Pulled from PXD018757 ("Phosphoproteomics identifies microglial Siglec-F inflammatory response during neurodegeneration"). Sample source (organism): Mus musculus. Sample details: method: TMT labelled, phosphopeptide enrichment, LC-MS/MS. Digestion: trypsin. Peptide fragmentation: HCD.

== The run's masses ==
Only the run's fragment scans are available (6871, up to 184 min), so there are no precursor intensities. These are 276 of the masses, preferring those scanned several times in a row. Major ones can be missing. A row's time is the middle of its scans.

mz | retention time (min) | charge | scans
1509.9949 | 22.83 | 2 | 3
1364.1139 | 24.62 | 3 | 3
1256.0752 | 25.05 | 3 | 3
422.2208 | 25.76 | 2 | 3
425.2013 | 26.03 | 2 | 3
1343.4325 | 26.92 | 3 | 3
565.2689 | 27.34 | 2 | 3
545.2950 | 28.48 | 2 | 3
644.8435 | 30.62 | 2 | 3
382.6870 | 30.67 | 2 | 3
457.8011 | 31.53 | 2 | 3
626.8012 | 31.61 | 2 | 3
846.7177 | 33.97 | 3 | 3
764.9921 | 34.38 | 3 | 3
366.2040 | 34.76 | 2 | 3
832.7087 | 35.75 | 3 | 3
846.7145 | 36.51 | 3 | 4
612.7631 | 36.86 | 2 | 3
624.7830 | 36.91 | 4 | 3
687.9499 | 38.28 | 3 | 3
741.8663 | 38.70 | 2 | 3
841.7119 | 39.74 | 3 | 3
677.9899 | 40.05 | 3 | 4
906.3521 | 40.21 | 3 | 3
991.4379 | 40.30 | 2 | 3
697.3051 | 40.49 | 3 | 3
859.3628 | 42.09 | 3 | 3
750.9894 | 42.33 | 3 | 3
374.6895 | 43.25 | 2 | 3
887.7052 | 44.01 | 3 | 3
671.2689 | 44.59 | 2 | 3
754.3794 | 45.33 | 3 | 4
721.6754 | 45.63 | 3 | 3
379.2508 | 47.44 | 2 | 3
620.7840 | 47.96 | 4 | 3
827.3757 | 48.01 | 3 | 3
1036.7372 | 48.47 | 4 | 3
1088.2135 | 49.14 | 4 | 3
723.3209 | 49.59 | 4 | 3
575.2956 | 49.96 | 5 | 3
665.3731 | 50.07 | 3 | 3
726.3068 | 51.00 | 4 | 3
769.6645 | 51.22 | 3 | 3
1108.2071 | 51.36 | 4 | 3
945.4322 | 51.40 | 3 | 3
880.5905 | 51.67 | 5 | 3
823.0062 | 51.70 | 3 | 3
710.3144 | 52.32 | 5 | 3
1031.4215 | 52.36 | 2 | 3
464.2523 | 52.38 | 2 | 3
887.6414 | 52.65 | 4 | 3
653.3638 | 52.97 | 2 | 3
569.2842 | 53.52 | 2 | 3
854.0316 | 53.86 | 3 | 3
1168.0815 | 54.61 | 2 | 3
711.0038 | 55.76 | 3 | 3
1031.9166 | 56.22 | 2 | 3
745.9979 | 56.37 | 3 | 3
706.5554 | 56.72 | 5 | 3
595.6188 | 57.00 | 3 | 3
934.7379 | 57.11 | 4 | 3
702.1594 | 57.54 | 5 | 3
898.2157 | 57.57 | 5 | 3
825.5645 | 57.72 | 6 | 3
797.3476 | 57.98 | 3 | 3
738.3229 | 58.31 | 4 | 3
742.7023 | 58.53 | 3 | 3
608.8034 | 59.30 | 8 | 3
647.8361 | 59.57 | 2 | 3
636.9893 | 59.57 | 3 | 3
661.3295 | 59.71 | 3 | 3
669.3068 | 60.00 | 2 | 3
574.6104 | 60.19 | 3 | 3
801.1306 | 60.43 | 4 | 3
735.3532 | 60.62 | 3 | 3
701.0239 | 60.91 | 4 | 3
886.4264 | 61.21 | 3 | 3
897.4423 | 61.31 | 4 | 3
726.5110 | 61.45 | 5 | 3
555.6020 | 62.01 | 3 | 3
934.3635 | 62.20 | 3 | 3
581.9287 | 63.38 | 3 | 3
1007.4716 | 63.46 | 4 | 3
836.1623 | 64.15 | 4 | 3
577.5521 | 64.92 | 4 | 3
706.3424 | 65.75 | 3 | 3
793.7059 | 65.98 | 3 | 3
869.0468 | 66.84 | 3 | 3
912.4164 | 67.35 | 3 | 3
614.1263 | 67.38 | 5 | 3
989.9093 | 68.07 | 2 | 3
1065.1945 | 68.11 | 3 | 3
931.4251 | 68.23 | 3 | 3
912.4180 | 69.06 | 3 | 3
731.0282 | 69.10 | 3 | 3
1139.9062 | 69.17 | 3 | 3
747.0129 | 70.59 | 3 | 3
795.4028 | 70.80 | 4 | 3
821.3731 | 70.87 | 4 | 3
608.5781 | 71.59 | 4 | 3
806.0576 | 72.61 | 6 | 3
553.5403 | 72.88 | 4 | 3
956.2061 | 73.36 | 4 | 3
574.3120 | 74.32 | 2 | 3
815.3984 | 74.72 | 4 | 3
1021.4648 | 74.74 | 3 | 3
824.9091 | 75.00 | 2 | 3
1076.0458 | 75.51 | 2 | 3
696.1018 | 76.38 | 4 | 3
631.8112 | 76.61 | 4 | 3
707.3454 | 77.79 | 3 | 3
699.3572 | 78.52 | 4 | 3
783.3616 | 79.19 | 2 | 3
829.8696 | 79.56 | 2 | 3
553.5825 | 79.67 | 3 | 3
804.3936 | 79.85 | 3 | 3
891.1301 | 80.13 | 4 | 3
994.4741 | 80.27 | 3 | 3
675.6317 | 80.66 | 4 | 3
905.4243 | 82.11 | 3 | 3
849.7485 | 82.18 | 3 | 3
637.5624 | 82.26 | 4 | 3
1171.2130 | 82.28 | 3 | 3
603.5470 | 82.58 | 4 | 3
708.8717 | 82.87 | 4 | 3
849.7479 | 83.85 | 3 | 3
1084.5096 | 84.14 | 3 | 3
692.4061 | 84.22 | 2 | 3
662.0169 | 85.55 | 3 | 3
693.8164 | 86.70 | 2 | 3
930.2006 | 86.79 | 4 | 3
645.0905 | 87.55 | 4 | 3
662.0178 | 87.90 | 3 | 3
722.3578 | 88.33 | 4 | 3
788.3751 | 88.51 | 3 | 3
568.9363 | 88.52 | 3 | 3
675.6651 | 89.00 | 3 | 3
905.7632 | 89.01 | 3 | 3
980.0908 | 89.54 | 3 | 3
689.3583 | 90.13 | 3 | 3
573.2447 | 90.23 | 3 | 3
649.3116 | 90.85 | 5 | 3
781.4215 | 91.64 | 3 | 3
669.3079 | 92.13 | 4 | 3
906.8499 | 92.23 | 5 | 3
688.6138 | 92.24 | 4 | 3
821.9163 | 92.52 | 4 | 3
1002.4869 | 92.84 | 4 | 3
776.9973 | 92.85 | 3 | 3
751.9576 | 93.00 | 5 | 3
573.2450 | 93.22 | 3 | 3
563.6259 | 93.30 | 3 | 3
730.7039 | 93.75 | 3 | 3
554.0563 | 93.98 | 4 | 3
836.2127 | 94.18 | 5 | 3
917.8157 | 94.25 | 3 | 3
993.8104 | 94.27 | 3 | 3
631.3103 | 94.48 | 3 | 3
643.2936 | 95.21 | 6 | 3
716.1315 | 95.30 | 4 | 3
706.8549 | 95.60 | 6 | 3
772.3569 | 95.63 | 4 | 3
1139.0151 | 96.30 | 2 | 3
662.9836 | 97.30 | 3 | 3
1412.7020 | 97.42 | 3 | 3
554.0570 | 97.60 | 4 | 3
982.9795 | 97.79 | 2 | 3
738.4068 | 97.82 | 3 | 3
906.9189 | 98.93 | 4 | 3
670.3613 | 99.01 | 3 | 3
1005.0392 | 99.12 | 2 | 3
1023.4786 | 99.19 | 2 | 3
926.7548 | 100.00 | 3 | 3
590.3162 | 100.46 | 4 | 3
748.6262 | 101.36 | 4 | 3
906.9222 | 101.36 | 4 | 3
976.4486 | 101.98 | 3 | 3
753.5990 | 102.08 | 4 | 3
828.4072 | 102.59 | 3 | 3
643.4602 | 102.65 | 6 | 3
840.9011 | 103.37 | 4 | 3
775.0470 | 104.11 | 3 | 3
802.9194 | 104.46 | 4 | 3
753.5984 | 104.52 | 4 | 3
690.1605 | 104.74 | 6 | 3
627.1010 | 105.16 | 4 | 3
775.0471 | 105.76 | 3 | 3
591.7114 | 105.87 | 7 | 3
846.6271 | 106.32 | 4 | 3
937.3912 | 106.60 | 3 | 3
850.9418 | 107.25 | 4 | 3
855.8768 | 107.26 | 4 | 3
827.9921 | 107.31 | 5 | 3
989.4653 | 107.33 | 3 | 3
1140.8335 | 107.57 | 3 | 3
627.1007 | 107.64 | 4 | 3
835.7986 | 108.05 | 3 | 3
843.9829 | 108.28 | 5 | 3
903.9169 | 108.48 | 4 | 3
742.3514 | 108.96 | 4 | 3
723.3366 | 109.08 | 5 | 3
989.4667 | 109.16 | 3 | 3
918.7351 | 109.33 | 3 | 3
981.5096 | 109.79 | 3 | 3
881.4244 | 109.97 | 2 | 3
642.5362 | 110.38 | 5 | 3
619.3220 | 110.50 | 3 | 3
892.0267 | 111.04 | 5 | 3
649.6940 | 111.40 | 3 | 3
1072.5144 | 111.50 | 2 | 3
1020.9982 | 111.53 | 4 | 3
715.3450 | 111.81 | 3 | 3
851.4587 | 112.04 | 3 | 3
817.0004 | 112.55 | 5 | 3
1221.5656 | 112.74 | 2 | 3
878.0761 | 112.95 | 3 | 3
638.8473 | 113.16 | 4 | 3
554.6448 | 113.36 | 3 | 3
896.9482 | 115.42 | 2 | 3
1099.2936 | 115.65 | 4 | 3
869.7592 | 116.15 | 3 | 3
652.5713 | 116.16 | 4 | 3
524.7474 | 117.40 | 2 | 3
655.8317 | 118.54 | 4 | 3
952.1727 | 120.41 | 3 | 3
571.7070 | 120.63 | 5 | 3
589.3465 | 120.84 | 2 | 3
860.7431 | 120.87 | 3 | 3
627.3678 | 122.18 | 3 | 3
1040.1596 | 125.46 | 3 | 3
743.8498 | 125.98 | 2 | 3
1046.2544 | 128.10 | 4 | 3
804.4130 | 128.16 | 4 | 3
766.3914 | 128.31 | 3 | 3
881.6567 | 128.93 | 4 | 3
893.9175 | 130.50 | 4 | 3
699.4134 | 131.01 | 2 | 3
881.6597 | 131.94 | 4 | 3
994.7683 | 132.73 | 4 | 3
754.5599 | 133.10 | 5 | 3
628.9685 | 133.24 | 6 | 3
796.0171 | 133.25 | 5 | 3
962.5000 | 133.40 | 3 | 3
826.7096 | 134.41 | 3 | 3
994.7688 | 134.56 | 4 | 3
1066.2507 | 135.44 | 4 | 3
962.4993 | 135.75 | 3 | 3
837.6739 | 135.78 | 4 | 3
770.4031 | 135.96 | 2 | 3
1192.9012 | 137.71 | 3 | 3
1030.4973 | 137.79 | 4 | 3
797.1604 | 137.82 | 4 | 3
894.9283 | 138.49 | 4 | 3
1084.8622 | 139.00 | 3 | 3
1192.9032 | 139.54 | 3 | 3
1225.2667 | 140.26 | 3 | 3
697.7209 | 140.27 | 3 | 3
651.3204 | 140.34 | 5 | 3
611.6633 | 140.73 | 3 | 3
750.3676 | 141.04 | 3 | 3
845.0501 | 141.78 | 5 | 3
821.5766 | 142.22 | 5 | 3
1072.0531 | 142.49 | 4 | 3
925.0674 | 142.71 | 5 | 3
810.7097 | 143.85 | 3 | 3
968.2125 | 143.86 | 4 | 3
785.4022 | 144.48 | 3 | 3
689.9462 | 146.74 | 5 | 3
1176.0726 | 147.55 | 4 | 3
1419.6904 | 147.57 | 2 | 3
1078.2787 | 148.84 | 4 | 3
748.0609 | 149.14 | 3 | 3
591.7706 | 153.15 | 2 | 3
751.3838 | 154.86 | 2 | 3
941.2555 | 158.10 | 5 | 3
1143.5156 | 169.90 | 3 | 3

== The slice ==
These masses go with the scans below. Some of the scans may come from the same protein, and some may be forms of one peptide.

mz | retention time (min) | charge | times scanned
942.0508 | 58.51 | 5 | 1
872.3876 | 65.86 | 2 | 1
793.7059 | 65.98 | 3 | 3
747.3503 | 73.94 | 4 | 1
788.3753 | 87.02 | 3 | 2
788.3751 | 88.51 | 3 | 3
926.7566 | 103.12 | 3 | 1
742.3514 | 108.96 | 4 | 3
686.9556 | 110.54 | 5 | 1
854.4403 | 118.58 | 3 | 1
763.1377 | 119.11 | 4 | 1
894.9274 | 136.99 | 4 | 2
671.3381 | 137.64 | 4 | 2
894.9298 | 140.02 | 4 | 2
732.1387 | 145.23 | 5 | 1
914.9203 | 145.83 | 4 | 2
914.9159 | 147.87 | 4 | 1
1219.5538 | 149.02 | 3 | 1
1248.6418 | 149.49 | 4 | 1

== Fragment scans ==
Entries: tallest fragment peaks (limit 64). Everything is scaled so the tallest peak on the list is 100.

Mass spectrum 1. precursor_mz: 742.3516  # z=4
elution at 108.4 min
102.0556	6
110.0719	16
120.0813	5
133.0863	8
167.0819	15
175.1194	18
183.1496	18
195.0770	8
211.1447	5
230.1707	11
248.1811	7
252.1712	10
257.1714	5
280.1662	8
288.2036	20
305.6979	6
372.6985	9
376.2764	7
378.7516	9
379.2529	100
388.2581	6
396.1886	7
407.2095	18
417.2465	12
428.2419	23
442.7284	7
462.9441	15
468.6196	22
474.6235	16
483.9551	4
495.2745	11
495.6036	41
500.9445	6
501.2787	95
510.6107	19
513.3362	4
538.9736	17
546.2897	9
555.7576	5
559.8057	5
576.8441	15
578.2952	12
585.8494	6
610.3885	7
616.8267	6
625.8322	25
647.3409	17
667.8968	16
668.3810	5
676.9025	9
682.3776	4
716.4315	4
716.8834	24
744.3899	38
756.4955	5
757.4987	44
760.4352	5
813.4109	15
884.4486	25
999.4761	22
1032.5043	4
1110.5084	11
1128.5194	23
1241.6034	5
Candidate sequences: unknown

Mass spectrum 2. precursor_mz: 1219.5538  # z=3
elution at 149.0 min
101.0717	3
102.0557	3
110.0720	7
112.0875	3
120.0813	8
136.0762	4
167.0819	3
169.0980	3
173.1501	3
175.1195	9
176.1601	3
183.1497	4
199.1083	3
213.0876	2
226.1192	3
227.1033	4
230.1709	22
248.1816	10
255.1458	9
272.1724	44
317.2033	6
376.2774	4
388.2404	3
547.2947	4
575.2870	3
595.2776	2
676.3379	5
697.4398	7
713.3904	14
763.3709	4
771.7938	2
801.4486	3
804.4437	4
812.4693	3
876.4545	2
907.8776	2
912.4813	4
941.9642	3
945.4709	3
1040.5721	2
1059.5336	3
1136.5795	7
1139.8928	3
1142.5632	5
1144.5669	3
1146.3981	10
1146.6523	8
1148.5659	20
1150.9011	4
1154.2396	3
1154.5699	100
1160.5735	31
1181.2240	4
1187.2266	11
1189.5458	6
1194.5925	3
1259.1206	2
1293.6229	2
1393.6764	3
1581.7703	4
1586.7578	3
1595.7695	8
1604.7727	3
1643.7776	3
Candidate sequences:
* [TMT6plex]-STEESLS[Phospho]EDAFTESELS[Phospho]PIREELLSSEPR: 95%
What each peak is: imm. E at 102.0557, imm. R-NH3 at 112.0875, imm. F at 120.0813, y1+ at 175.1195, tag ion at 230.1709, y2-NH3+ at 255.1458, y2+ at 272.1724, b1+ at 317.2033, b3+ at 547.2947, b4+ at 676.3379, y12++ at 713.3904, b5+ at 763.3709, y7+ at 801.4486, y14-H3PO4++ at 804.4437, b6+ at 876.4545, y8-H2O+ at 912.4813, b7-H3PO4+ at 945.4709, y9+ at 1059.5336, y20-H3PO4++ at 1136.5795, b9-H3PO4+ at 1189.5458

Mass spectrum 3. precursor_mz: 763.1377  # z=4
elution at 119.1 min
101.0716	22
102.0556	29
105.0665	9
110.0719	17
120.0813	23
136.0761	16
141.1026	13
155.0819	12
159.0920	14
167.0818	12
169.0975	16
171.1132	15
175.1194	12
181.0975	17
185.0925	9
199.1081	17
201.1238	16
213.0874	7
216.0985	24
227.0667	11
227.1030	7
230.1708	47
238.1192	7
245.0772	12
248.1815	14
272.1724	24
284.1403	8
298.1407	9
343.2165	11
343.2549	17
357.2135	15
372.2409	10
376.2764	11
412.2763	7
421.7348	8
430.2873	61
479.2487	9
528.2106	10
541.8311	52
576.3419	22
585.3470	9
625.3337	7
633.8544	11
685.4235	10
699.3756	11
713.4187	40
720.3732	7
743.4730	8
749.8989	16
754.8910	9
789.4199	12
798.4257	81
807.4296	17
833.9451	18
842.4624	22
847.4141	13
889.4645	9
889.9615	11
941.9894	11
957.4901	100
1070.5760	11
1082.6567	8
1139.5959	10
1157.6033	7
Candidate sequences:
* [TMT6plex]-LSPWEDLSQAPTMDS[Phospho]PLEK[TMT6plex]NPR: 99%
What each peak is: imm. Q at 101.0716, imm. E at 102.0556, int. AP-CO at 141.1026, imm. W at 159.0920, int. SP-H2O at 167.0818, int. AP at 169.0975, int. PT-CO at 171.1132, y1+ at 175.1194, int. PT-H2O at 181.0975, int. SP at 185.0925, int. PT at 199.1081, int. LS at 201.1238, int. SQ at 216.0985, int. ED-H2O at 227.0667, tag ion at 230.1708, int. ED at 245.0772, y2+ at 272.1724, int. PW at 284.1403, b1+ at 343.2549, y4++ at 372.2409, b2-H2O+ at 412.2763, b2+ at 430.2873, int. PWED at 528.2106, y7++ at 541.8311, y8-H3PO4++ at 576.3419, y8++ at 625.3337, y9-H3PO4++ at 633.8544, a4+ at 685.4235, y10-H3PO4++ at 699.3756, b4+ at 713.4187, y4+ at 743.4730, y11-H3PO4++ at 749.8989, y12-H3PO4++ at 798.4257, y13-H3PO4++ at 833.9451, b5+ at 842.4624, y12++ at 847.4141, b6+ at 957.4901, b7+ at 1070.5760, y7+ at 1082.6567, b8-H2O+ at 1139.5959, b8+ at 1157.6033

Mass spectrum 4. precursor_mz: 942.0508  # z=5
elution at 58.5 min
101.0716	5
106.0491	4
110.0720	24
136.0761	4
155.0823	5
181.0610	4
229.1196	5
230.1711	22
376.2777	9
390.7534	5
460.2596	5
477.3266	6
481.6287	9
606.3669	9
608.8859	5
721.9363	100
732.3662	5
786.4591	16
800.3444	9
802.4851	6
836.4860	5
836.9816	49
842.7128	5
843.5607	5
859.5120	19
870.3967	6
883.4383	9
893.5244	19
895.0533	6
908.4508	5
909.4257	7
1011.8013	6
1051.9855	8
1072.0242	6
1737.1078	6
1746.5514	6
Candidate sequences: unidentified

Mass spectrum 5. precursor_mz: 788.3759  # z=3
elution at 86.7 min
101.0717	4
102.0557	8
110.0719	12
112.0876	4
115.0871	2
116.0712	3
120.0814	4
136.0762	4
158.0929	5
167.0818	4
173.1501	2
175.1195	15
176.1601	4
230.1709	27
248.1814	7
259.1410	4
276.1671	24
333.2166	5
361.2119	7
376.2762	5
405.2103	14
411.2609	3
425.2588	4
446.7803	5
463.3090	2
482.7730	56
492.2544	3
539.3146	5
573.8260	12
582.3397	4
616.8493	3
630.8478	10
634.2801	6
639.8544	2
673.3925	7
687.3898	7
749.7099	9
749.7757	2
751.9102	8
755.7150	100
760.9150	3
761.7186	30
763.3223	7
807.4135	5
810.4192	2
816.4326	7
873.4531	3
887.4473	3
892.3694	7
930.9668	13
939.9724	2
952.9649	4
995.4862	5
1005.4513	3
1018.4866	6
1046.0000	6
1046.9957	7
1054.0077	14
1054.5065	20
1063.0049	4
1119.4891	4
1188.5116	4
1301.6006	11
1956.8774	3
Candidate sequences:
* [TMT6plex]-MMK[TMT6plex]DIS[Phospho]NLEENDETR: 99%
What each peak is: imm. E at 102.0557, imm. R-NH3 at 112.0876, y1-NH3+ at 158.0929, y1+ at 175.1195, tag ion at 230.1709, y2-NH3+ at 259.1410, y2+ at 276.1671, a1+ at 333.2166, b1+ at 361.2119, y3+ at 405.2103, b3++ at 425.2588, b4++ at 482.7730, b2+ at 492.2544, b5++ at 539.3146, b6-H3PO4++ at 573.8260, b7-H3PO4++ at 630.8478, y5+ at 634.2801, b8-H3PO4++ at 687.3898, b9-H3PO4++ at 751.9102, p-H3PO4+++ at 755.7150, y6+ at 763.3223, b10-H3PO4++ at 816.4326, b11-H3PO4++ at 873.4531, y13-H3PO4++ at 887.4473, y7+ at 892.3694, b12-H3PO4++ at 930.9668, y14-H3PO4++ at 952.9649, b13-H3PO4++ at 995.4862, y8+ at 1005.4513, y9+ at 1119.4891, y10-H3PO4+ at 1188.5116, y11-H3PO4+ at 1301.6006

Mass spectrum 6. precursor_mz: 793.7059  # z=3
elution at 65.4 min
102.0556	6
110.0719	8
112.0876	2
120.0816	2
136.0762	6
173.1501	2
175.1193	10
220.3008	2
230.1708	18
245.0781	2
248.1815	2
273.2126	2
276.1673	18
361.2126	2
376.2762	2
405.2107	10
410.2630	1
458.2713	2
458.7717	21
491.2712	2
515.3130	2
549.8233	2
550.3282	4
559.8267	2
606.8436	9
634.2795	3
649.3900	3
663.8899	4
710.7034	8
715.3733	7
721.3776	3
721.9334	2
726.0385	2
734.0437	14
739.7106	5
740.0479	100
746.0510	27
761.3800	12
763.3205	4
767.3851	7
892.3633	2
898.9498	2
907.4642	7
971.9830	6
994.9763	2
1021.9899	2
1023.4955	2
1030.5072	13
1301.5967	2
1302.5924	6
Compared with scan 5, this peptide measures about 15.99 Da heavier. The peaks in common include that scan's b1+, y1+, y2+, y3+, y5+, y6+ and y7+.
Candidate sequences:
* [TMT6plex]-MM[Oxidation]K[TMT6plex]DIS[Phospho]NLEENDETR: 75%
* [TMT6plex]-M[Oxidation]MK[TMT6plex]DIS[Phospho]NLEENDETR: 15%
Same sequence; the site is what is uncertain.
What each peak is under the best match: imm. E at 102.0556, imm. R-NH3 at 112.0876, y1+ at 175.1193, tag ion at 230.1708, y2+ at 276.1673, b1+ at 361.2126, y3+ at 405.2107, y5+ at 634.2795, y6+ at 763.3205, y7+ at 892.3633, y11-H3PO4+ at 1301.5967

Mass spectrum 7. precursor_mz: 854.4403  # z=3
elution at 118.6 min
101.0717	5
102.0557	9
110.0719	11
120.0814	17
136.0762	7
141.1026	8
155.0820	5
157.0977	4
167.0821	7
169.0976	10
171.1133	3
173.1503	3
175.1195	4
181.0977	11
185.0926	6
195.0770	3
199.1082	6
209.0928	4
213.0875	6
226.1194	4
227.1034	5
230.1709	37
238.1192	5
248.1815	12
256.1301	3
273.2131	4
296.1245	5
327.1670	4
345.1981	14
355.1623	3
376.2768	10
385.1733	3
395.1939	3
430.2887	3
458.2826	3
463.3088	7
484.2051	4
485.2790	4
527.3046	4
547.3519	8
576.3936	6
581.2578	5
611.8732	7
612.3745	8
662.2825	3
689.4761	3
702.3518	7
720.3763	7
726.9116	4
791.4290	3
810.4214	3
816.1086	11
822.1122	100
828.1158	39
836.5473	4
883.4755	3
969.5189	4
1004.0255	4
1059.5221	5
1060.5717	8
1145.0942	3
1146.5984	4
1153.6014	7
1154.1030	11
Candidate sequences:
* [TMT6plex]-DIS[Phospho]NLEENDETRFILSK[TMT6plex]: 99%
What each peak is: imm. E at 102.0557, imm. F at 120.0814, tag ion at 230.1709, b1+ at 345.1981, y1+ at 376.2768, a2+ at 430.2887, b2+ at 458.2826, y2+ at 463.3088, b3-H3PO4+ at 527.3046, y7++ at 547.3519, y3+ at 576.3936, y8++ at 611.8732, y8++ 13C at 612.3745, y4+ at 689.4761, y5+ at 836.5473, b6-H3PO4+ at 883.4755

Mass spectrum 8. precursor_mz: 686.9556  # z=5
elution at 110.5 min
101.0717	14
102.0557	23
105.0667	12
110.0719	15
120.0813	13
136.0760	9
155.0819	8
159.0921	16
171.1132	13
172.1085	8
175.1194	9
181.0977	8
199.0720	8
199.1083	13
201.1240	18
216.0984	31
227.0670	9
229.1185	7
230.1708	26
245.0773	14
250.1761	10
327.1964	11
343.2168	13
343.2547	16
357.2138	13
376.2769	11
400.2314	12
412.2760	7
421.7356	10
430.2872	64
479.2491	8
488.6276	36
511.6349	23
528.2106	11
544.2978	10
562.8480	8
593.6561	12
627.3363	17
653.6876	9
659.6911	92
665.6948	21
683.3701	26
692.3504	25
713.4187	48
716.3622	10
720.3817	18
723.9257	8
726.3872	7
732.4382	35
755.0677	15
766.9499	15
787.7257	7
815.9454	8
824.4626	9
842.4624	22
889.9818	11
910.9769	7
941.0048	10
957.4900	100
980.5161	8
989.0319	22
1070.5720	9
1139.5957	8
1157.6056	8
Against scan 3, this peptide measures about 381.22 Da heavier. Recurring here: that scan's b1+, b2+, b4+, b5+, b6+, b7+, b8+ and y1+. Moved by the same mass, divided by the ion's charge: scan 3's y4++ to 562.8480 (y8++ here), y7++ to 732.4382 (y11++ here).
Candidate sequences:
* [TMT6plex]-LSPWEDLSQAPTMDS[Phospho]PLEK[TMT6plex]NPRPAGR: 99%
What each peak is: imm. Q at 101.0717, imm. E at 102.0557, imm. W at 159.0921, int. PT-CO at 171.1132, y1+ at 175.1194, int. PT-H2O at 181.0977, int. PT at 199.1083, int. LS at 201.1240, int. SQ at 216.0984, int. ED-H2O at 227.0670, int. DL at 229.1185, tag ion at 230.1708, int. ED at 245.0773, y6++ at 327.1964, b1+ at 343.2547, y4+ at 400.2314, b2-H2O+ at 412.2760, b2+ at 430.2872, y11+++ at 488.6276, int. PWED at 528.2106, y12+++ at 544.2978, y8++ at 562.8480, y16+++ at 692.3504, b4+ at 713.4187, y11-NH3++ at 723.9257, y11++ at 732.4382, y12-H3PO4++ at 766.9499, y19+++ at 787.7257, b5+ at 842.4624, y14-H3PO4++ at 889.9818, b6+ at 957.4900, y16-H3PO4++ at 989.0319, b7+ at 1070.5720, b8-H2O+ at 1139.5957, b8+ at 1157.6056

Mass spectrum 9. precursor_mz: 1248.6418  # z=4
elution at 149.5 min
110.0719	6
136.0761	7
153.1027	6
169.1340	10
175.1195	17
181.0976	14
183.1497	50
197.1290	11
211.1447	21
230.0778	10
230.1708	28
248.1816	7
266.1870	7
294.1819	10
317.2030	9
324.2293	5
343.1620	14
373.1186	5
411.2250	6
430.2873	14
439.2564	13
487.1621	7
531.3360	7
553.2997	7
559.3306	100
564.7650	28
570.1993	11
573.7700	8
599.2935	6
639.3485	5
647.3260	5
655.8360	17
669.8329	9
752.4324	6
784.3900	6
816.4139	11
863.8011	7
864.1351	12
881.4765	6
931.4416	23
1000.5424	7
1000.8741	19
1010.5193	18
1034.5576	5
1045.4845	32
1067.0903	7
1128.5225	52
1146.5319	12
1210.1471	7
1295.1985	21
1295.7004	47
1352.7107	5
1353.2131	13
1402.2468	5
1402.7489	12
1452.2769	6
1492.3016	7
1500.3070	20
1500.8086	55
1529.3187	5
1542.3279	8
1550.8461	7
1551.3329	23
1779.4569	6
Candidate sequences:
* [TMT6plex]-SLEPC[Carbamidomethyl]DNTPIIDNIT[Phospho]PVVDGISAEK[TMT6plex]EK[TMT6plex]YDEEITSLYR: 55%
* [TMT6plex]-SLEPC[Carbamidomethyl]DNT[Phospho]PIIDNITPVVDGISAEK[TMT6plex]EK[TMT6plex]YDEEITSLYR: 35%
Same sequence; the site is what is uncertain.
What each peak is under the best match: imm. Y at 136.0761, int. PV-CO at 169.1340, y1+ at 175.1195, int. PI-CO at 183.1497, int. PV at 197.1290, int. PI at 211.1447, int. DN at 230.0778, tag ion at 230.1708, b1+ at 317.2030, int. PII at 324.2293, int. IDN at 343.1620, int. PC[Carbamidomethyl]D at 373.1186, int. PVVD at 411.2250, b2+ at 430.2873, int. PIID at 439.2564, int. PC[Carbamidomethyl]DN at 487.1621, a3+ at 531.3360, int. PIIDN at 553.2997, b3+ at 559.3306, y5+ at 639.3485, y6+ at 752.4324, b5+ at 816.4139, y18+++ at 863.8011, y18+++ 13C at 864.1351, y7+ at 881.4765, b6+ at 931.4416, y22+++ at 1000.5424, y22+++ 13C at 1000.8741, y8+ at 1010.5193, b7+ at 1045.4845, b8-H2O+ at 1128.5225, b8+ at 1146.5319, y16++ at 1210.1471, y18++ at 1295.1985, y18++ 13C at 1295.7004, y19++ at 1352.7107, y19++ 13C at 1353.2131, y20++ at 1402.2468, y20++ 13C at 1402.7489, y22++ at 1500.3070, y22++ 13C at 1500.8086

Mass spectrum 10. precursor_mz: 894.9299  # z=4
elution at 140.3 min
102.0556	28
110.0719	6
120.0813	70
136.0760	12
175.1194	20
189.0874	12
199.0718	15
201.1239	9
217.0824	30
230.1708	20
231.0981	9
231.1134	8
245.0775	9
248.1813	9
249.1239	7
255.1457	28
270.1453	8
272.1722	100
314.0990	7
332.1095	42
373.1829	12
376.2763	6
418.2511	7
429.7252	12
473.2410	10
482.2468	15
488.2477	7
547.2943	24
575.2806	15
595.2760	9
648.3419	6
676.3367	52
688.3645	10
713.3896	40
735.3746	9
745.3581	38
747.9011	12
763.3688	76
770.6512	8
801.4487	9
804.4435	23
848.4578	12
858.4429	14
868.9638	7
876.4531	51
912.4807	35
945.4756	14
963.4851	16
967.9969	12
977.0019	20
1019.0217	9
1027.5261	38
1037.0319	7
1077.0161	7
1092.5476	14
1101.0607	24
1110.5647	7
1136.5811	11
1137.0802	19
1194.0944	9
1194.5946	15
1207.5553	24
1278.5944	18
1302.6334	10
Relative to scan 2, this peptide measures about 79.95 Da lighter. Shared peaks include scan 2's b3+, b4+, b5+, b6+, y1+, y2+, y7+ and y12++.
Candidate sequences:
* [TMT6plex]-STEESLSEDAFTESELS[Phospho]PIREELLSSEPR: 99%
What each peak is: imm. E at 102.0556, imm. F at 120.0813, y1+ at 175.1194, int. ES-CO at 189.0874, int. ES-H2O at 199.0718, int. SL at 201.1239, int. ES at 217.0824, tag ion at 230.1708, int. TE at 231.0981, int. FT-H2O at 231.1134, int. ED at 245.0775, int. FT at 249.1239, y2-NH3+ at 255.1457, y2+ at 272.1722, int. SED-H2O at 314.0990, int. SED at 332.1095, b2+ at 418.2511, y4+ at 488.2477, b3+ at 547.2943, y5+ at 575.2806, a4+ at 648.3419, b4+ at 676.3367, y6+ at 688.3645, y12++ at 713.3896, a5+ at 735.3746, b5-H2O+ at 745.3581, y13-H3PO4++ at 747.9011, b5+ at 763.3688, y7+ at 801.4487, y14-H3PO4++ at 804.4435, a6+ at 848.4578, b6-H2O+ at 858.4429, y15-H3PO4++ at 868.9638, b6+ at 876.4531, y8-H2O+ at 912.4807, b7-H2O+ at 945.4756, b7+ at 963.4851, y17-H3PO4++ at 977.0019, y18-H3PO4++ at 1027.5261, y19-H3PO4++ at 1101.0607, y20-H3PO4++ at 1136.5811, y20-H3PO4++ 13C at 1137.0802, y21-H3PO4++ at 1194.0944, y21-H3PO4++ 13C at 1194.5946, b9+ at 1207.5553, b10+ at 1278.5944

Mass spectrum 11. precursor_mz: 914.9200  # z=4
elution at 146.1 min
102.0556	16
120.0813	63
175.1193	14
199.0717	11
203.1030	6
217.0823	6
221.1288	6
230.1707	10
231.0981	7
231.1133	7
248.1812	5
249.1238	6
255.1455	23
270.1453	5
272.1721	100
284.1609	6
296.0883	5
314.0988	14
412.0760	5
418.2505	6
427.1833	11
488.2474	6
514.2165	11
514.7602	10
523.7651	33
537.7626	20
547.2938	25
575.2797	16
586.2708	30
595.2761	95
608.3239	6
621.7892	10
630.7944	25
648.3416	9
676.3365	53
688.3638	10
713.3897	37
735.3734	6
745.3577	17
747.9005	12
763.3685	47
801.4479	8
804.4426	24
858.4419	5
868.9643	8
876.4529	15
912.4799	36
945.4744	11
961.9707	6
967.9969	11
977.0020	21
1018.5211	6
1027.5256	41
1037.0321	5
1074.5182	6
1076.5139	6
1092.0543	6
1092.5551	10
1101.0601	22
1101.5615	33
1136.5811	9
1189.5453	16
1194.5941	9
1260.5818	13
Same neutral mass as scan 2, at another charge, but 3 min earlier. Shared peaks include that scan's b3+, b4+, b5+, b6+, y1+, y2+, y7+ and y12++.
Candidate sequences:
* [TMT6plex]-STEESLS[Phospho]EDAFTESELS[Phospho]PIREELLSSEPR: 99%
What each peak is: imm. E at 102.0556, imm. F at 120.0813, y1+ at 175.1193, int. ES-H2O at 199.0717, int. TE-CO at 203.1030, int. ES at 217.0823, int. FT-CO at 221.1288, tag ion at 230.1707, int. TE at 231.0981, int. FT-H2O at 231.1133, int. FT at 249.1238, y2-NH3+ at 255.1455, y2+ at 272.1721, int. S[Phospho]ED at 412.0760, b2+ at 418.2505, y4+ at 488.2474, b3+ at 547.2938, y5+ at 575.2797, y10++ at 608.3239, a4+ at 648.3416, b4+ at 676.3365, y6+ at 688.3638, y12++ at 713.3897, a5+ at 735.3734, b5-H2O+ at 745.3577, y13-H3PO4++ at 747.9005, b5+ at 763.3685, y7+ at 801.4479, y14-H3PO4++ at 804.4426, b6-H2O+ at 858.4419, y15-H3PO4++ at 868.9643, b6+ at 876.4529, y8-H2O+ at 912.4799, b7-H3PO4+ at 945.4744, y17-H3PO4++ at 977.0020, y18-H3PO4++ at 1027.5256, b8-H3PO4+ at 1074.5182, y18++ at 1076.5139, y19-H3PO4++ at 1101.0601, y19-H3PO4++ 13C at 1101.5615, y20-H3PO4++ at 1136.5811, b9-H3PO4+ at 1189.5453, b10-H3PO4+ at 1260.5818

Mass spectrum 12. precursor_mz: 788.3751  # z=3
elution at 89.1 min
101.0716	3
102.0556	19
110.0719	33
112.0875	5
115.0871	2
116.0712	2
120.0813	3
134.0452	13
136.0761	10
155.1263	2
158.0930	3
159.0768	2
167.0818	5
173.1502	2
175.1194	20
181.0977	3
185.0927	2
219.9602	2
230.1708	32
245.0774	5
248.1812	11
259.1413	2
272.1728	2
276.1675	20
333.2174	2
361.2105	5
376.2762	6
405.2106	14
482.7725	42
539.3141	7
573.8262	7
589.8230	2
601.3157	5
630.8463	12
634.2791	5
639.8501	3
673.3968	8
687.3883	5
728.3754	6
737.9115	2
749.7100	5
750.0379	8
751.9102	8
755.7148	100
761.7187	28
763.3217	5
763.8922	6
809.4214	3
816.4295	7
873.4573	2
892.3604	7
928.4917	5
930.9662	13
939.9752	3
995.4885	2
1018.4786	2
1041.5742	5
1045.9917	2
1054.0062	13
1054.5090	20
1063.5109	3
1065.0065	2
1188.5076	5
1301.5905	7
The same precursor as scan 5, but 2 min later. Recurring here: that scan's b4++, b5++, y1+, y2+, y3+, y5+, y6+ and y7+.
Candidate sequences:
* [TMT6plex]-MMK[TMT6plex]DIS[Phospho]NLEENDETR: 99%
What each peak is: imm. E at 102.0556, imm. R-NH3 at 112.0875, y1-NH3+ at 158.0930, y1+ at 175.1194, tag ion at 230.1708, int. DE at 245.0774, y2-NH3+ at 259.1413, y2+ at 276.1675, a1+ at 333.2174, b1+ at 361.2105, y3+ at 405.2106, b4++ at 482.7725, b5++ at 539.3141, b6-H3PO4++ at 573.8262, b7-H3PO4++ at 630.8463, y5+ at 634.2791, b8-H3PO4++ at 687.3883, b9-H3PO4++ at 751.9102, p-H3PO4+++ at 755.7148, y6+ at 763.3217, b10-H3PO4++ at 816.4295, b11-H3PO4++ at 873.4573, y7+ at 892.3604, b12-H3PO4++ at 930.9662, b13-H3PO4++ at 995.4885, y10-H3PO4+ at 1188.5076, y11-H3PO4+ at 1301.5905

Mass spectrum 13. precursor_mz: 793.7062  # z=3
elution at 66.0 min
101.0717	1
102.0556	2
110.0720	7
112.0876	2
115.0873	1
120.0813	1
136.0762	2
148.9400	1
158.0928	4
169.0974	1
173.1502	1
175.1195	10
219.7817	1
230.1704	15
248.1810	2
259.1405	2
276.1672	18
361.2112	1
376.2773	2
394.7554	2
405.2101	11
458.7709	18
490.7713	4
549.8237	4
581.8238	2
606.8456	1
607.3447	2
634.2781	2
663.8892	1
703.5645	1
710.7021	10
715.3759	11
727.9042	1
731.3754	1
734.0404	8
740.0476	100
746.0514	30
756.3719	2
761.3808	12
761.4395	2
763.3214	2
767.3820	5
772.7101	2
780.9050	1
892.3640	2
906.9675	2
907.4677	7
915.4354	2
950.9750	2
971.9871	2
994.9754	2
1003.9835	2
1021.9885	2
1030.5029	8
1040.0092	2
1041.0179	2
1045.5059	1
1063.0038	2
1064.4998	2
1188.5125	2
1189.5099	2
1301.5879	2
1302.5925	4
Against scan 5, the neutral mass is about 15.99 Da heavier. The peaks in common include that scan's b1+, y1+, y2+, y3+, y5+, y6+ and y7+. Moved by the same mass, divided by the ion's charge: scan 5's b4++ to 490.7713.
Candidate sequences:
* [TMT6plex]-MM[Oxidation]K[TMT6plex]DIS[Phospho]NLEENDETR: 90%
* [TMT6plex]-M[Oxidation]MK[TMT6plex]DIS[Phospho]NLEENDETR: 10%
Same sequence; the site is what is uncertain.
What each peak is under the best match: imm. E at 102.0556, imm. R-NH3 at 112.0876, y1-NH3+ at 158.0928, y1+ at 175.1195, tag ion at 230.1704, y2-NH3+ at 259.1405, y2+ at 276.1672, b1+ at 361.2112, y3+ at 405.2101, b4++ at 490.7713, b6-H3PO4++ at 581.8238, y5+ at 634.2781, y6+ at 763.3214, y7+ at 892.3640, y10-H3PO4+ at 1188.5125, y10-H3PO4+ 13C at 1189.5099, y11-H3PO4+ at 1301.5879

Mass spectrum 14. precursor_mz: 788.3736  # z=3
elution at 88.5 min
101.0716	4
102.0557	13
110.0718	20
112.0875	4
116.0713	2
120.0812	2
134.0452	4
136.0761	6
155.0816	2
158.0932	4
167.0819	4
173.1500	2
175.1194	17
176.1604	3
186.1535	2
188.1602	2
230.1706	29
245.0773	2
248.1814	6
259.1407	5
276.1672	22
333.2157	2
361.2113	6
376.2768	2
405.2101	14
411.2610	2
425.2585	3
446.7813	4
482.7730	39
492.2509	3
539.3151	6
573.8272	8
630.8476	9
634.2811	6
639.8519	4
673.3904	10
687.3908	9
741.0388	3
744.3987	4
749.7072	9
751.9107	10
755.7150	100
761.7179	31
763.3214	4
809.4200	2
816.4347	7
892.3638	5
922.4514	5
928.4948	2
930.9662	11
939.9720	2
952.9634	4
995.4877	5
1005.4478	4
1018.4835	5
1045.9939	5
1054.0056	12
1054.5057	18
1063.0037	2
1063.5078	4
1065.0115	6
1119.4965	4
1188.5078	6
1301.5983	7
Same precursor as scan 12. The peaks in common include scan 12's b4++, b5++, y1+, y2+, y3+, y5+, y6+ and y7+.
Candidate sequences:
* [TMT6plex]-MMK[TMT6plex]DIS[Phospho]NLEENDETR: 99%
What each peak is: imm. E at 102.0557, imm. R-NH3 at 112.0875, y1-NH3+ at 158.0932, y1+ at 175.1194, tag ion at 230.1706, int. DE at 245.0773, y2-NH3+ at 259.1407, y2+ at 276.1672, a1+ at 333.2157, b1+ at 361.2113, y3+ at 405.2101, b3++ at 425.2585, b4++ at 482.7730, b2+ at 492.2509, b5++ at 539.3151, b6-H3PO4++ at 573.8272, b7-H3PO4++ at 630.8476, y5+ at 634.2811, b8-H3PO4++ at 687.3908, b9-H3PO4++ at 751.9107, p-H3PO4+++ at 755.7150, y6+ at 763.3214, b10-H3PO4++ at 816.4347, y7+ at 892.3638, b12-H3PO4++ at 930.9662, y14-H3PO4++ at 952.9634, b13-H3PO4++ at 995.4877, y8+ at 1005.4478, y9+ at 1119.4965, y10-H3PO4+ at 1188.5078, y11-H3PO4+ at 1301.5983

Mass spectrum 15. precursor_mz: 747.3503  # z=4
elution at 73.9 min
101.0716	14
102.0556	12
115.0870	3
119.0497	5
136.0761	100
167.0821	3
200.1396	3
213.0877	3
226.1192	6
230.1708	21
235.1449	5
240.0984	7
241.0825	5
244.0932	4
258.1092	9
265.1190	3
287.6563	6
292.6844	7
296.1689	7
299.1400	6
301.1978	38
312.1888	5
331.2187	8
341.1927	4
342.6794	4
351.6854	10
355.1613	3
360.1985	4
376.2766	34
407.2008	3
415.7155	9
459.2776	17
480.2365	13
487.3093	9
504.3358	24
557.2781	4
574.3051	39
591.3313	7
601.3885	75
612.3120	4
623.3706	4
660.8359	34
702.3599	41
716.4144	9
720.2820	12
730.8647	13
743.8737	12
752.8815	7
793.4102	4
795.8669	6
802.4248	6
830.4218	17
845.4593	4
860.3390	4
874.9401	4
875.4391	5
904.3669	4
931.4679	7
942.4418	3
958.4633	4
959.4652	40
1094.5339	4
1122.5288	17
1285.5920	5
Candidate sequences: not identified

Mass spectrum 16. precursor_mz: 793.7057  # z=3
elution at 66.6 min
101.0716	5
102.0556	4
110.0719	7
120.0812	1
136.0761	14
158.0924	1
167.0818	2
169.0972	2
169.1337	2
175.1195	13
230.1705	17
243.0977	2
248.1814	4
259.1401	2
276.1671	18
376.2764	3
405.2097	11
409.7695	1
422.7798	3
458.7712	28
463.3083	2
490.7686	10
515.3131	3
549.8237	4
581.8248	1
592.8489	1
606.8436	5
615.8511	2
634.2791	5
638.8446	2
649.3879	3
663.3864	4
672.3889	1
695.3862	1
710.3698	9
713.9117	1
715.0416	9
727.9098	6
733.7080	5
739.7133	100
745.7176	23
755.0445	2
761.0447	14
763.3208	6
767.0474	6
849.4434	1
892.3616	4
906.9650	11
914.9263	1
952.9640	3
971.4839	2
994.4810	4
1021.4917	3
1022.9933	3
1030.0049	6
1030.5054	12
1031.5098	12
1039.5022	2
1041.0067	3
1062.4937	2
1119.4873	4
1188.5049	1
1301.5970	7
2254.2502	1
The same precursor as scan 13. A modification may sit on another residue here, which would move the fragments between the two sites. The peaks in common include that scan's b4++, y1+, y2+, y3+, y5+, y6+ and y7+.
Candidate sequences:
* [TMT6plex]-M[Oxidation]MK[TMT6plex]DIS[Phospho]NLEENDETR: 90%
* [TMT6plex]-MM[Oxidation]K[TMT6plex]DIS[Phospho]NLEENDETR: 10%
Same sequence; the site is what is uncertain.
What each peak is under the best match: imm. E at 102.0556, y1-NH3+ at 158.0924, y1+ at 175.1195, tag ion at 230.1705, y2-NH3+ at 259.1401, y2+ at 276.1671, y3+ at 405.2097, b4++ at 490.7686, b6-H3PO4++ at 581.8248, y5+ at 634.2791, b7-H3PO4++ at 638.8446, b8-H3PO4++ at 695.3862, p-H3PO4+++ at 761.0447, y6+ at 763.3208, y7+ at 892.3616, y14-H3PO4++ at 952.9640, y9+ at 1119.4873, y10-H3PO4+ at 1188.5049, y11-H3PO4+ at 1301.5970

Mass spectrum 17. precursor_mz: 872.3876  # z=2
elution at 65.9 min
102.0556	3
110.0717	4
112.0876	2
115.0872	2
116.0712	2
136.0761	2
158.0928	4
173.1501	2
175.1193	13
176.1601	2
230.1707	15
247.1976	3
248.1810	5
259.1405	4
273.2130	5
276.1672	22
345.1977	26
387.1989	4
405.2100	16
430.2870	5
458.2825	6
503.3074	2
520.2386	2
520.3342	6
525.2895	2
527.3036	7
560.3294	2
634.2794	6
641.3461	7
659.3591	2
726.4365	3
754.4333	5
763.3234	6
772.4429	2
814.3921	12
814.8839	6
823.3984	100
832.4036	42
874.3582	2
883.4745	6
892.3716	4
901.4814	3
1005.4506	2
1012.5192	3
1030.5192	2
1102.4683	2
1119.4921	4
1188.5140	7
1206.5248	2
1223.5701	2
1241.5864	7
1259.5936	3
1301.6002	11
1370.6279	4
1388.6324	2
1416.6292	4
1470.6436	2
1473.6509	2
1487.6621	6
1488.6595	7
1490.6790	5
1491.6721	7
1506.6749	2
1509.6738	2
Relative to scan 14, this peptide measures about 619.34 Da lighter. Recurring here: scan 14's y1+, y2+, y3+, y5+, y6+, y7+, y8+ and y9+.
Candidate sequences:
* [TMT6plex]-DIS[Phospho]NLEENDETR: 99%
What each peak is: imm. E at 102.0556, imm. R-NH3 at 112.0876, y1-NH3+ at 158.0928, y1+ at 175.1193, tag ion at 230.1707, y2-NH3+ at 259.1405, y2+ at 276.1672, b1+ at 345.1977, y3-H2O+ at 387.1989, y3+ at 405.2100, a2+ at 430.2870, b2+ at 458.2825, y4+ at 520.2386, b3-H3PO4+ at 527.3036, y5+ at 634.2794, b4-H3PO4+ at 641.3461, b5-H3PO4+ at 754.4333, y6+ at 763.3234, p-H3PO4++ at 823.3984, y7-H2O+ at 874.3582, b6-H3PO4+ at 883.4745, y7+ at 892.3716, y8+ at 1005.4506, b7-H3PO4+ at 1012.5192, y9-NH3+ at 1102.4683, y9+ at 1119.4921, y10-H3PO4+ at 1188.5140, b8-H2O+ at 1206.5248, b9-H3PO4+ at 1241.5864, y11-H3PO4+ at 1301.6002, b10-H3PO4+ at 1370.6279

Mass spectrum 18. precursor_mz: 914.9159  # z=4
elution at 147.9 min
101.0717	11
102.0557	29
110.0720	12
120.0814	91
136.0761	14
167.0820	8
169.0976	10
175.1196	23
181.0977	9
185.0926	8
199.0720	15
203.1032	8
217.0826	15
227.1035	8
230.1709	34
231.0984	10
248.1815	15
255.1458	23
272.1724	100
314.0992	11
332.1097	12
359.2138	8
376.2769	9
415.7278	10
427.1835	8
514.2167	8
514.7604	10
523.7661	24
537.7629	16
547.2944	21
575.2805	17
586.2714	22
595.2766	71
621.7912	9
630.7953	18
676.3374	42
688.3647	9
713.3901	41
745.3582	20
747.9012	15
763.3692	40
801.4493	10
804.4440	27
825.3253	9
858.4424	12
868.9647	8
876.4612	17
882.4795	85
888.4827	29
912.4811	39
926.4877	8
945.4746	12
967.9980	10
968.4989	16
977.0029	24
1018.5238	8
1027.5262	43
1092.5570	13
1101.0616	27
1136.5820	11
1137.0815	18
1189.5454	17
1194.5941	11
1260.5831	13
Same neutral mass as scan 2, in a different charge state. The peaks in common include scan 2's b3+, b4+, b5+, b6+, y1+, y2+, y7+ and y12++.
Candidate sequences:
* [TMT6plex]-STEESLS[Phospho]EDAFTESELS[Phospho]PIREELLSSEPR: 99%
What each peak is: imm. E at 102.0557, imm. F at 120.0814, y1+ at 175.1196, int. ES-H2O at 199.0720, int. TE-CO at 203.1032, int. ES at 217.0826, int. EP at 227.1035, tag ion at 230.1709, int. TE at 231.0984, y2-NH3+ at 255.1458, y2+ at 272.1724, b3+ at 547.2944, y5+ at 575.2805, b4+ at 676.3374, y6+ at 688.3647, y12++ at 713.3901, b5-H2O+ at 745.3582, y13-H3PO4++ at 747.9012, b5+ at 763.3692, y7+ at 801.4493, y14-H3PO4++ at 804.4440, b6-H2O+ at 858.4424, y15-H3PO4++ at 868.9647, b6+ at 876.4612, y8-H2O+ at 912.4811, b7-H3PO4+ at 945.4746, y17-H3PO4++ at 977.0029, y18-H3PO4++ at 1027.5262, y19-H3PO4++ at 1101.0616, y20-H3PO4++ at 1136.5820, y20-H3PO4++ 13C at 1137.0815, b9-H3PO4+ at 1189.5454, b10-H3PO4+ at 1260.5831

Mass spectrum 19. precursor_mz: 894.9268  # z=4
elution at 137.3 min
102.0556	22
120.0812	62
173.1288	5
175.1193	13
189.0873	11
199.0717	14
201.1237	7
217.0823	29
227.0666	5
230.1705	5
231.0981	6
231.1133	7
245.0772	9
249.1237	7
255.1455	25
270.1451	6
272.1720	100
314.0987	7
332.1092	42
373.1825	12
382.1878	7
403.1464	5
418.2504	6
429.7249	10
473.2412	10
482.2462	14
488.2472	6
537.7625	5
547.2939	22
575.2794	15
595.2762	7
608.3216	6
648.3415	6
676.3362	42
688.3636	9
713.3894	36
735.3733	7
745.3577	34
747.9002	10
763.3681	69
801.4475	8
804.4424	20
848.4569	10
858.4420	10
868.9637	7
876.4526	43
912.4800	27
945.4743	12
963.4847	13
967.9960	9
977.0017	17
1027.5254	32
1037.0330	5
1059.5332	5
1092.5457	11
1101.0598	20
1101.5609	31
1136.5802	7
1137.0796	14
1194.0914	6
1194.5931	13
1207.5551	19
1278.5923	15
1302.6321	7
Same precursor as scan 10, but 3 min earlier. Recurring here: scan 10's b10+, y1+, y2+, y4+, y5+, y6+, y7+ and y12++.
Candidate sequences:
* [TMT6plex]-STEESLSEDAFTESELS[Phospho]PIREELLSSEPR: 99%
What each peak is: imm. E at 102.0556, imm. F at 120.0812, int. SL-CO at 173.1288, y1+ at 175.1193, int. ES-CO at 189.0873, int. ES-H2O at 199.0717, int. SL at 201.1237, int. ES at 217.0823, int. ED-H2O at 227.0666, tag ion at 230.1705, int. TE at 231.0981, int. FT-H2O at 231.1133, int. ED at 245.0772, int. FT at 249.1237, y2-NH3+ at 255.1455, y2+ at 272.1720, int. SED-H2O at 314.0987, int. SED at 332.1092, int. SEDA at 403.1464, b2+ at 418.2504, y4+ at 488.2472, b3+ at 547.2939, y5+ at 575.2794, y10++ at 608.3216, a4+ at 648.3415, b4+ at 676.3362, y6+ at 688.3636, y12++ at 713.3894, a5+ at 735.3733, b5-H2O+ at 745.3577, y13-H3PO4++ at 747.9002, b5+ at 763.3681, y7+ at 801.4475, y14-H3PO4++ at 804.4424, a6+ at 848.4569, b6-H2O+ at 858.4420, y15-H3PO4++ at 868.9637, b6+ at 876.4526, y8-H2O+ at 912.4800, b7-H2O+ at 945.4743, b7+ at 963.4847, y17-H3PO4++ at 977.0017, y18-H3PO4++ at 1027.5254, y9+ at 1059.5332, y19-H3PO4++ at 1101.0598, y19-H3PO4++ 13C at 1101.5609, y20-H3PO4++ at 1136.5802, y20-H3PO4++ 13C at 1137.0796, y21-H3PO4++ at 1194.0914, y21-H3PO4++ 13C at 1194.5931, b9+ at 1207.5551, b10+ at 1278.5923

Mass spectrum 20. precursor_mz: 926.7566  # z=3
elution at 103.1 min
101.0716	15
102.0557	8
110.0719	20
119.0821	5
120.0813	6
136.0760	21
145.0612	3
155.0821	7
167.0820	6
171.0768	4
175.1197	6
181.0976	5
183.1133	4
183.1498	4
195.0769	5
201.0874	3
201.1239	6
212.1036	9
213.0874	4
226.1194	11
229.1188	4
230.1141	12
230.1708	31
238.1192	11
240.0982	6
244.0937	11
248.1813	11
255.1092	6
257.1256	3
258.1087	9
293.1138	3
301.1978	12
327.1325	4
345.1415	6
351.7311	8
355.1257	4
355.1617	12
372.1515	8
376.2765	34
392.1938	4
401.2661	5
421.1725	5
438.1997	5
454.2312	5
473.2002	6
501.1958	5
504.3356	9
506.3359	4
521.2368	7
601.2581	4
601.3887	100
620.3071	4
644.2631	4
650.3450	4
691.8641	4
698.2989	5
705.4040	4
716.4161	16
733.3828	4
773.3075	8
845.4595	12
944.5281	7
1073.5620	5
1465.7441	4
Candidate sequences: unidentified

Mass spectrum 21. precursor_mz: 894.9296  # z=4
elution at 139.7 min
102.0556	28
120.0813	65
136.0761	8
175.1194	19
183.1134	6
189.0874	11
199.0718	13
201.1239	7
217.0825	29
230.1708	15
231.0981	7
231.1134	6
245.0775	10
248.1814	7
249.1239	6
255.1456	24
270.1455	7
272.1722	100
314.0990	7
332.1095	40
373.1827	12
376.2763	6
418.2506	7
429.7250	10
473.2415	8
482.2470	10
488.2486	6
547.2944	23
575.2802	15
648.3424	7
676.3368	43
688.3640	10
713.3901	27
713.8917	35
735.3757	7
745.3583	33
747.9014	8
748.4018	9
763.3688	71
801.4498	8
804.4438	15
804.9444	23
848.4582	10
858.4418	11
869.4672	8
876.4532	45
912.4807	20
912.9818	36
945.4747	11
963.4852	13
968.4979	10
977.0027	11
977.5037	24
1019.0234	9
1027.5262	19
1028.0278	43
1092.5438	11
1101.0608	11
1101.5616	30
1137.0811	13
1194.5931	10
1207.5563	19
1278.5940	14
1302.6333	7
Same precursor as scan 10. Recurring here: scan 10's b10+, y1+, y2+, y4+, y5+, y6+, y7+ and y12++.
Candidate sequences:
* [TMT6plex]-STEESLSEDAFTESELS[Phospho]PIREELLSSEPR: 99%
What each peak is: imm. E at 102.0556, imm. F at 120.0813, y1+ at 175.1194, int. SL-H2O at 183.1134, int. ES-CO at 189.0874, int. ES-H2O at 199.0718, int. SL at 201.1239, int. ES at 217.0825, tag ion at 230.1708, int. TE at 231.0981, int. FT-H2O at 231.1134, int. ED at 245.0775, int. FT at 249.1239, y2-NH3+ at 255.1456, y2+ at 272.1722, int. SED-H2O at 314.0990, int. SED at 332.1095, b2+ at 418.2506, y4+ at 488.2486, b3+ at 547.2944, y5+ at 575.2802, a4+ at 648.3424, b4+ at 676.3368, y6+ at 688.3640, y12++ at 713.3901, y12++ 13C at 713.8917, a5+ at 735.3757, b5-H2O+ at 745.3583, y13-H3PO4++ at 747.9014, y13-H3PO4++ 13C at 748.4018, b5+ at 763.3688, y7+ at 801.4498, y14-H3PO4++ at 804.4438, y14-H3PO4++ 13C at 804.9444, a6+ at 848.4582, b6-H2O+ at 858.4418, b6+ at 876.4532, y8-H2O+ at 912.4807, b7-H2O+ at 945.4747, b7+ at 963.4852, y17-H3PO4++ at 977.0027, y17-H3PO4++ 13C at 977.5037, y18-H3PO4++ at 1027.5262, y18-H3PO4++ 13C at 1028.0278, y19-H3PO4++ at 1101.0608, b9+ at 1207.5563, b10+ at 1278.5940

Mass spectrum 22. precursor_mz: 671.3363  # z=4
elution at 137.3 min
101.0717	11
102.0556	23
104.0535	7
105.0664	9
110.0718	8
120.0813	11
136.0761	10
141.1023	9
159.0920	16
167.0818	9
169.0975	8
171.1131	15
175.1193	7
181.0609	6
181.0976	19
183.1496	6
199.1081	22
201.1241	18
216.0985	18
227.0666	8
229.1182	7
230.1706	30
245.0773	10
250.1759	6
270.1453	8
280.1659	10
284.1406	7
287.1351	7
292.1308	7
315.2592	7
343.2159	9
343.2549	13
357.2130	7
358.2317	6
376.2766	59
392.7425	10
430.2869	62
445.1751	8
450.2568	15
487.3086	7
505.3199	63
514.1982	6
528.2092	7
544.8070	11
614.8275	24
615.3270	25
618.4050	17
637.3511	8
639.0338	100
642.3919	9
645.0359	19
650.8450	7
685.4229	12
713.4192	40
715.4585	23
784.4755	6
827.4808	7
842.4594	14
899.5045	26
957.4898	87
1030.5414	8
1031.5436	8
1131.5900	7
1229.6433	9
Against scan 3, this peptide measures about 367.21 Da lighter. Shared peaks include that scan's b1+, b2+, b4+, b5+ and b6+. Moved by the same mass, divided by the ion's charge: scan 3's y4+ to 376.2766 (y1+ here), y7+ to 715.4585 (y4+ here), y7++ to 358.2317 (y4++ here).
Candidate sequences:
* [TMT6plex]-LSPWEDLSQAPTMDS[Phospho]PLEK[TMT6plex]: 99%
What each peak is: imm. Q at 101.0717, imm. E at 102.0556, imm. M at 104.0535, int. AP-CO at 141.1023, imm. W at 159.0920, int. AP at 169.0975, int. PT-CO at 171.1131, int. PT-H2O at 181.0976, int. PT at 199.1081, int. LS at 201.1241, int. SQ at 216.0985, int. ED-H2O at 227.0666, int. DL at 229.1182, tag ion at 230.1706, int. ED at 245.0773, int. APT at 270.1453, int. PW at 284.1406, int. SQA at 287.1351, a1+ at 315.2592, b1+ at 343.2549, y4++ at 358.2317, y1+ at 376.2766, y5-H3PO4++ at 392.7425, b2+ at 430.2869, int. PTMD at 445.1751, y6-H3PO4++ at 450.2568, y2-H2O+ at 487.3086, y2+ at 505.3199, int. PWED at 528.2092, y9-H3PO4++ at 614.8275, y9-H3PO4++ 13C at 615.3270, y3+ at 618.4050, a4+ at 685.4229, b4+ at 713.4192, y4+ at 715.4585, y5-H3PO4+ at 784.4755, b5+ at 842.4594, y6-H3PO4+ at 899.5045, b6+ at 957.4898, y7-H3PO4+ at 1030.5414, y7-H3PO4+ 13C at 1031.5436, y8-H3PO4+ at 1131.5900

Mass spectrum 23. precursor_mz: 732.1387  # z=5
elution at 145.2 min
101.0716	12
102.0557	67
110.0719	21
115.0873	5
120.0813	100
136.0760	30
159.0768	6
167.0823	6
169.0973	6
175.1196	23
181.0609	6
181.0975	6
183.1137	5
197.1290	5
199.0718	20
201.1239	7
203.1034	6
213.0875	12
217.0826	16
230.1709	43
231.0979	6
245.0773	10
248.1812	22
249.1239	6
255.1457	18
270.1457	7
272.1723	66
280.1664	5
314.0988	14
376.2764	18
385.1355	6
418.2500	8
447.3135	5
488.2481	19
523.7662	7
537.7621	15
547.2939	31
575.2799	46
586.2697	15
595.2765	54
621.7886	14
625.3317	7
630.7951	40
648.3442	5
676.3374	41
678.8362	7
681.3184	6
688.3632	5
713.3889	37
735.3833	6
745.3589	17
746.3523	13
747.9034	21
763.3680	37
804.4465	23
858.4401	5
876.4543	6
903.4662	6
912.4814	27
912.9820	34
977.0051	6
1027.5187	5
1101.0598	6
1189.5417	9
Same neutral mass as scan 11, in a different charge state. Shared peaks include that scan's b5+, b6+, y1+, y2+, y4+, y5+, y6+ and y12++.
Candidate sequences:
* [TMT6plex]-STEESLS[Phospho]EDAFTESELS[Phospho]PIREELLSSEPR: 99%
What each peak is: imm. E at 102.0557, imm. F at 120.0813, y1+ at 175.1196, int. SL-H2O at 183.1137, int. ES-H2O at 199.0718, int. SL at 201.1239, int. TE-CO at 203.1034, int. TE-H2O at 213.0875, int. ES at 217.0826, tag ion at 230.1709, int. TE at 231.0979, int. ED at 245.0773, int. FT at 249.1239, y2-NH3+ at 255.1457, y2+ at 272.1723, b2+ at 418.2500, y4+ at 488.2481, b3+ at 547.2939, y5+ at 575.2799, int. PIREE at 625.3317, a4+ at 648.3442, b4+ at 676.3374, y6+ at 688.3632, y12++ at 713.3889, b5-H2O+ at 745.3589, y13-H3PO4++ at 747.9034, b5+ at 763.3680, y14-H3PO4++ at 804.4465, b6-H2O+ at 858.4401, b6+ at 876.4543, y8-H2O+ at 912.4814, y17-H3PO4++ at 977.0051, y18-H3PO4++ at 1027.5187, y19-H3PO4++ at 1101.0598, b9-H3PO4+ at 1189.5417

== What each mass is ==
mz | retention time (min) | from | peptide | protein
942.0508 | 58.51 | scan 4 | unknown | -
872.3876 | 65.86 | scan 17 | [TMT6plex]-DIS[Phospho]NLEENDETR | Slc6a17
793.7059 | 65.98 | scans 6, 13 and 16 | [TMT6plex]-M[Oxidation]MK[TMT6plex]DIS[Phospho]NLEENDETR (site uncertain) | Slc6a17
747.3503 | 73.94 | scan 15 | unknown | -
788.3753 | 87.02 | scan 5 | [TMT6plex]-MMK[TMT6plex]DIS[Phospho]NLEENDETR | Slc6a17
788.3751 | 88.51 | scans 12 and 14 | [TMT6plex]-MMK[TMT6plex]DIS[Phospho]NLEENDETR | Slc6a17
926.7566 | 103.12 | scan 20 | unknown | -
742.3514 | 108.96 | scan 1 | unknown | -
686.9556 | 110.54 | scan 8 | [TMT6plex]-LSPWEDLSQAPTMDS[Phospho]PLEK[TMT6plex]NPRPAGR | Plppr2
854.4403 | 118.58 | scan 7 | [TMT6plex]-DIS[Phospho]NLEENDETRFILSK[TMT6plex] | Slc6a17
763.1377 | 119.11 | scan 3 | [TMT6plex]-LSPWEDLSQAPTMDS[Phospho]PLEK[TMT6plex]NPR | Plppr2
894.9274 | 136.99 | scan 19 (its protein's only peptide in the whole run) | [TMT6plex]-STEESLSEDAFTESELS[Phospho]PIREELLSSEPR | Oxr1 (rests on one peptide)
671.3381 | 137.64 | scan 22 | [TMT6plex]-LSPWEDLSQAPTMDS[Phospho]PLEK[TMT6plex] | Plppr2
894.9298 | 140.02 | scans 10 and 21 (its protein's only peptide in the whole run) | [TMT6plex]-STEESLSEDAFTESELS[Phospho]PIREELLSSEPR | Oxr1 (rests on one peptide)
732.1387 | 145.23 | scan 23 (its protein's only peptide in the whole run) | [TMT6plex]-STEESLS[Phospho]EDAFTESELS[Phospho]PIREELLSSEPR | Oxr1 (rests on one peptide)
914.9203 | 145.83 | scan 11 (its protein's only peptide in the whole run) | [TMT6plex]-STEESLS[Phospho]EDAFTESELS[Phospho]PIREELLSSEPR | Oxr1 (rests on one peptide)
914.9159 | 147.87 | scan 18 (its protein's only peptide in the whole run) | [TMT6plex]-STEESLS[Phospho]EDAFTESELS[Phospho]PIREELLSSEPR | Oxr1 (rests on one peptide)
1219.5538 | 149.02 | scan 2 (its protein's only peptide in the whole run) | [TMT6plex]-STEESLS[Phospho]EDAFTESELS[Phospho]PIREELLSSEPR | Oxr1 (rests on one peptide)
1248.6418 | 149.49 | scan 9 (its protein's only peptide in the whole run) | [TMT6plex]-SLEPC[Carbamidomethyl]DNTPIIDNIT[Phospho]PVVDGISAEK[TMT6plex]EK[TMT6plex]YDEEITSLYR (site uncertain) | Kif5c (rests on one peptide)

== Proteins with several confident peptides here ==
- Scans 3, 8 and 22: 3 peptides of Phospholipid phosphatase-related protein type 2 (Plppr2, Q8VCY8). These scans cover residues 298-323 of its 343 residues.
- Scans 5, 6, 7, 12, 13, 14, 16 and 17: 3 peptides of Sodium-dependent neutral amino acid transporter SLC6A17 (Slc6a17, Q8BJI1). These scans cover residues 660-679 of its 727 residues.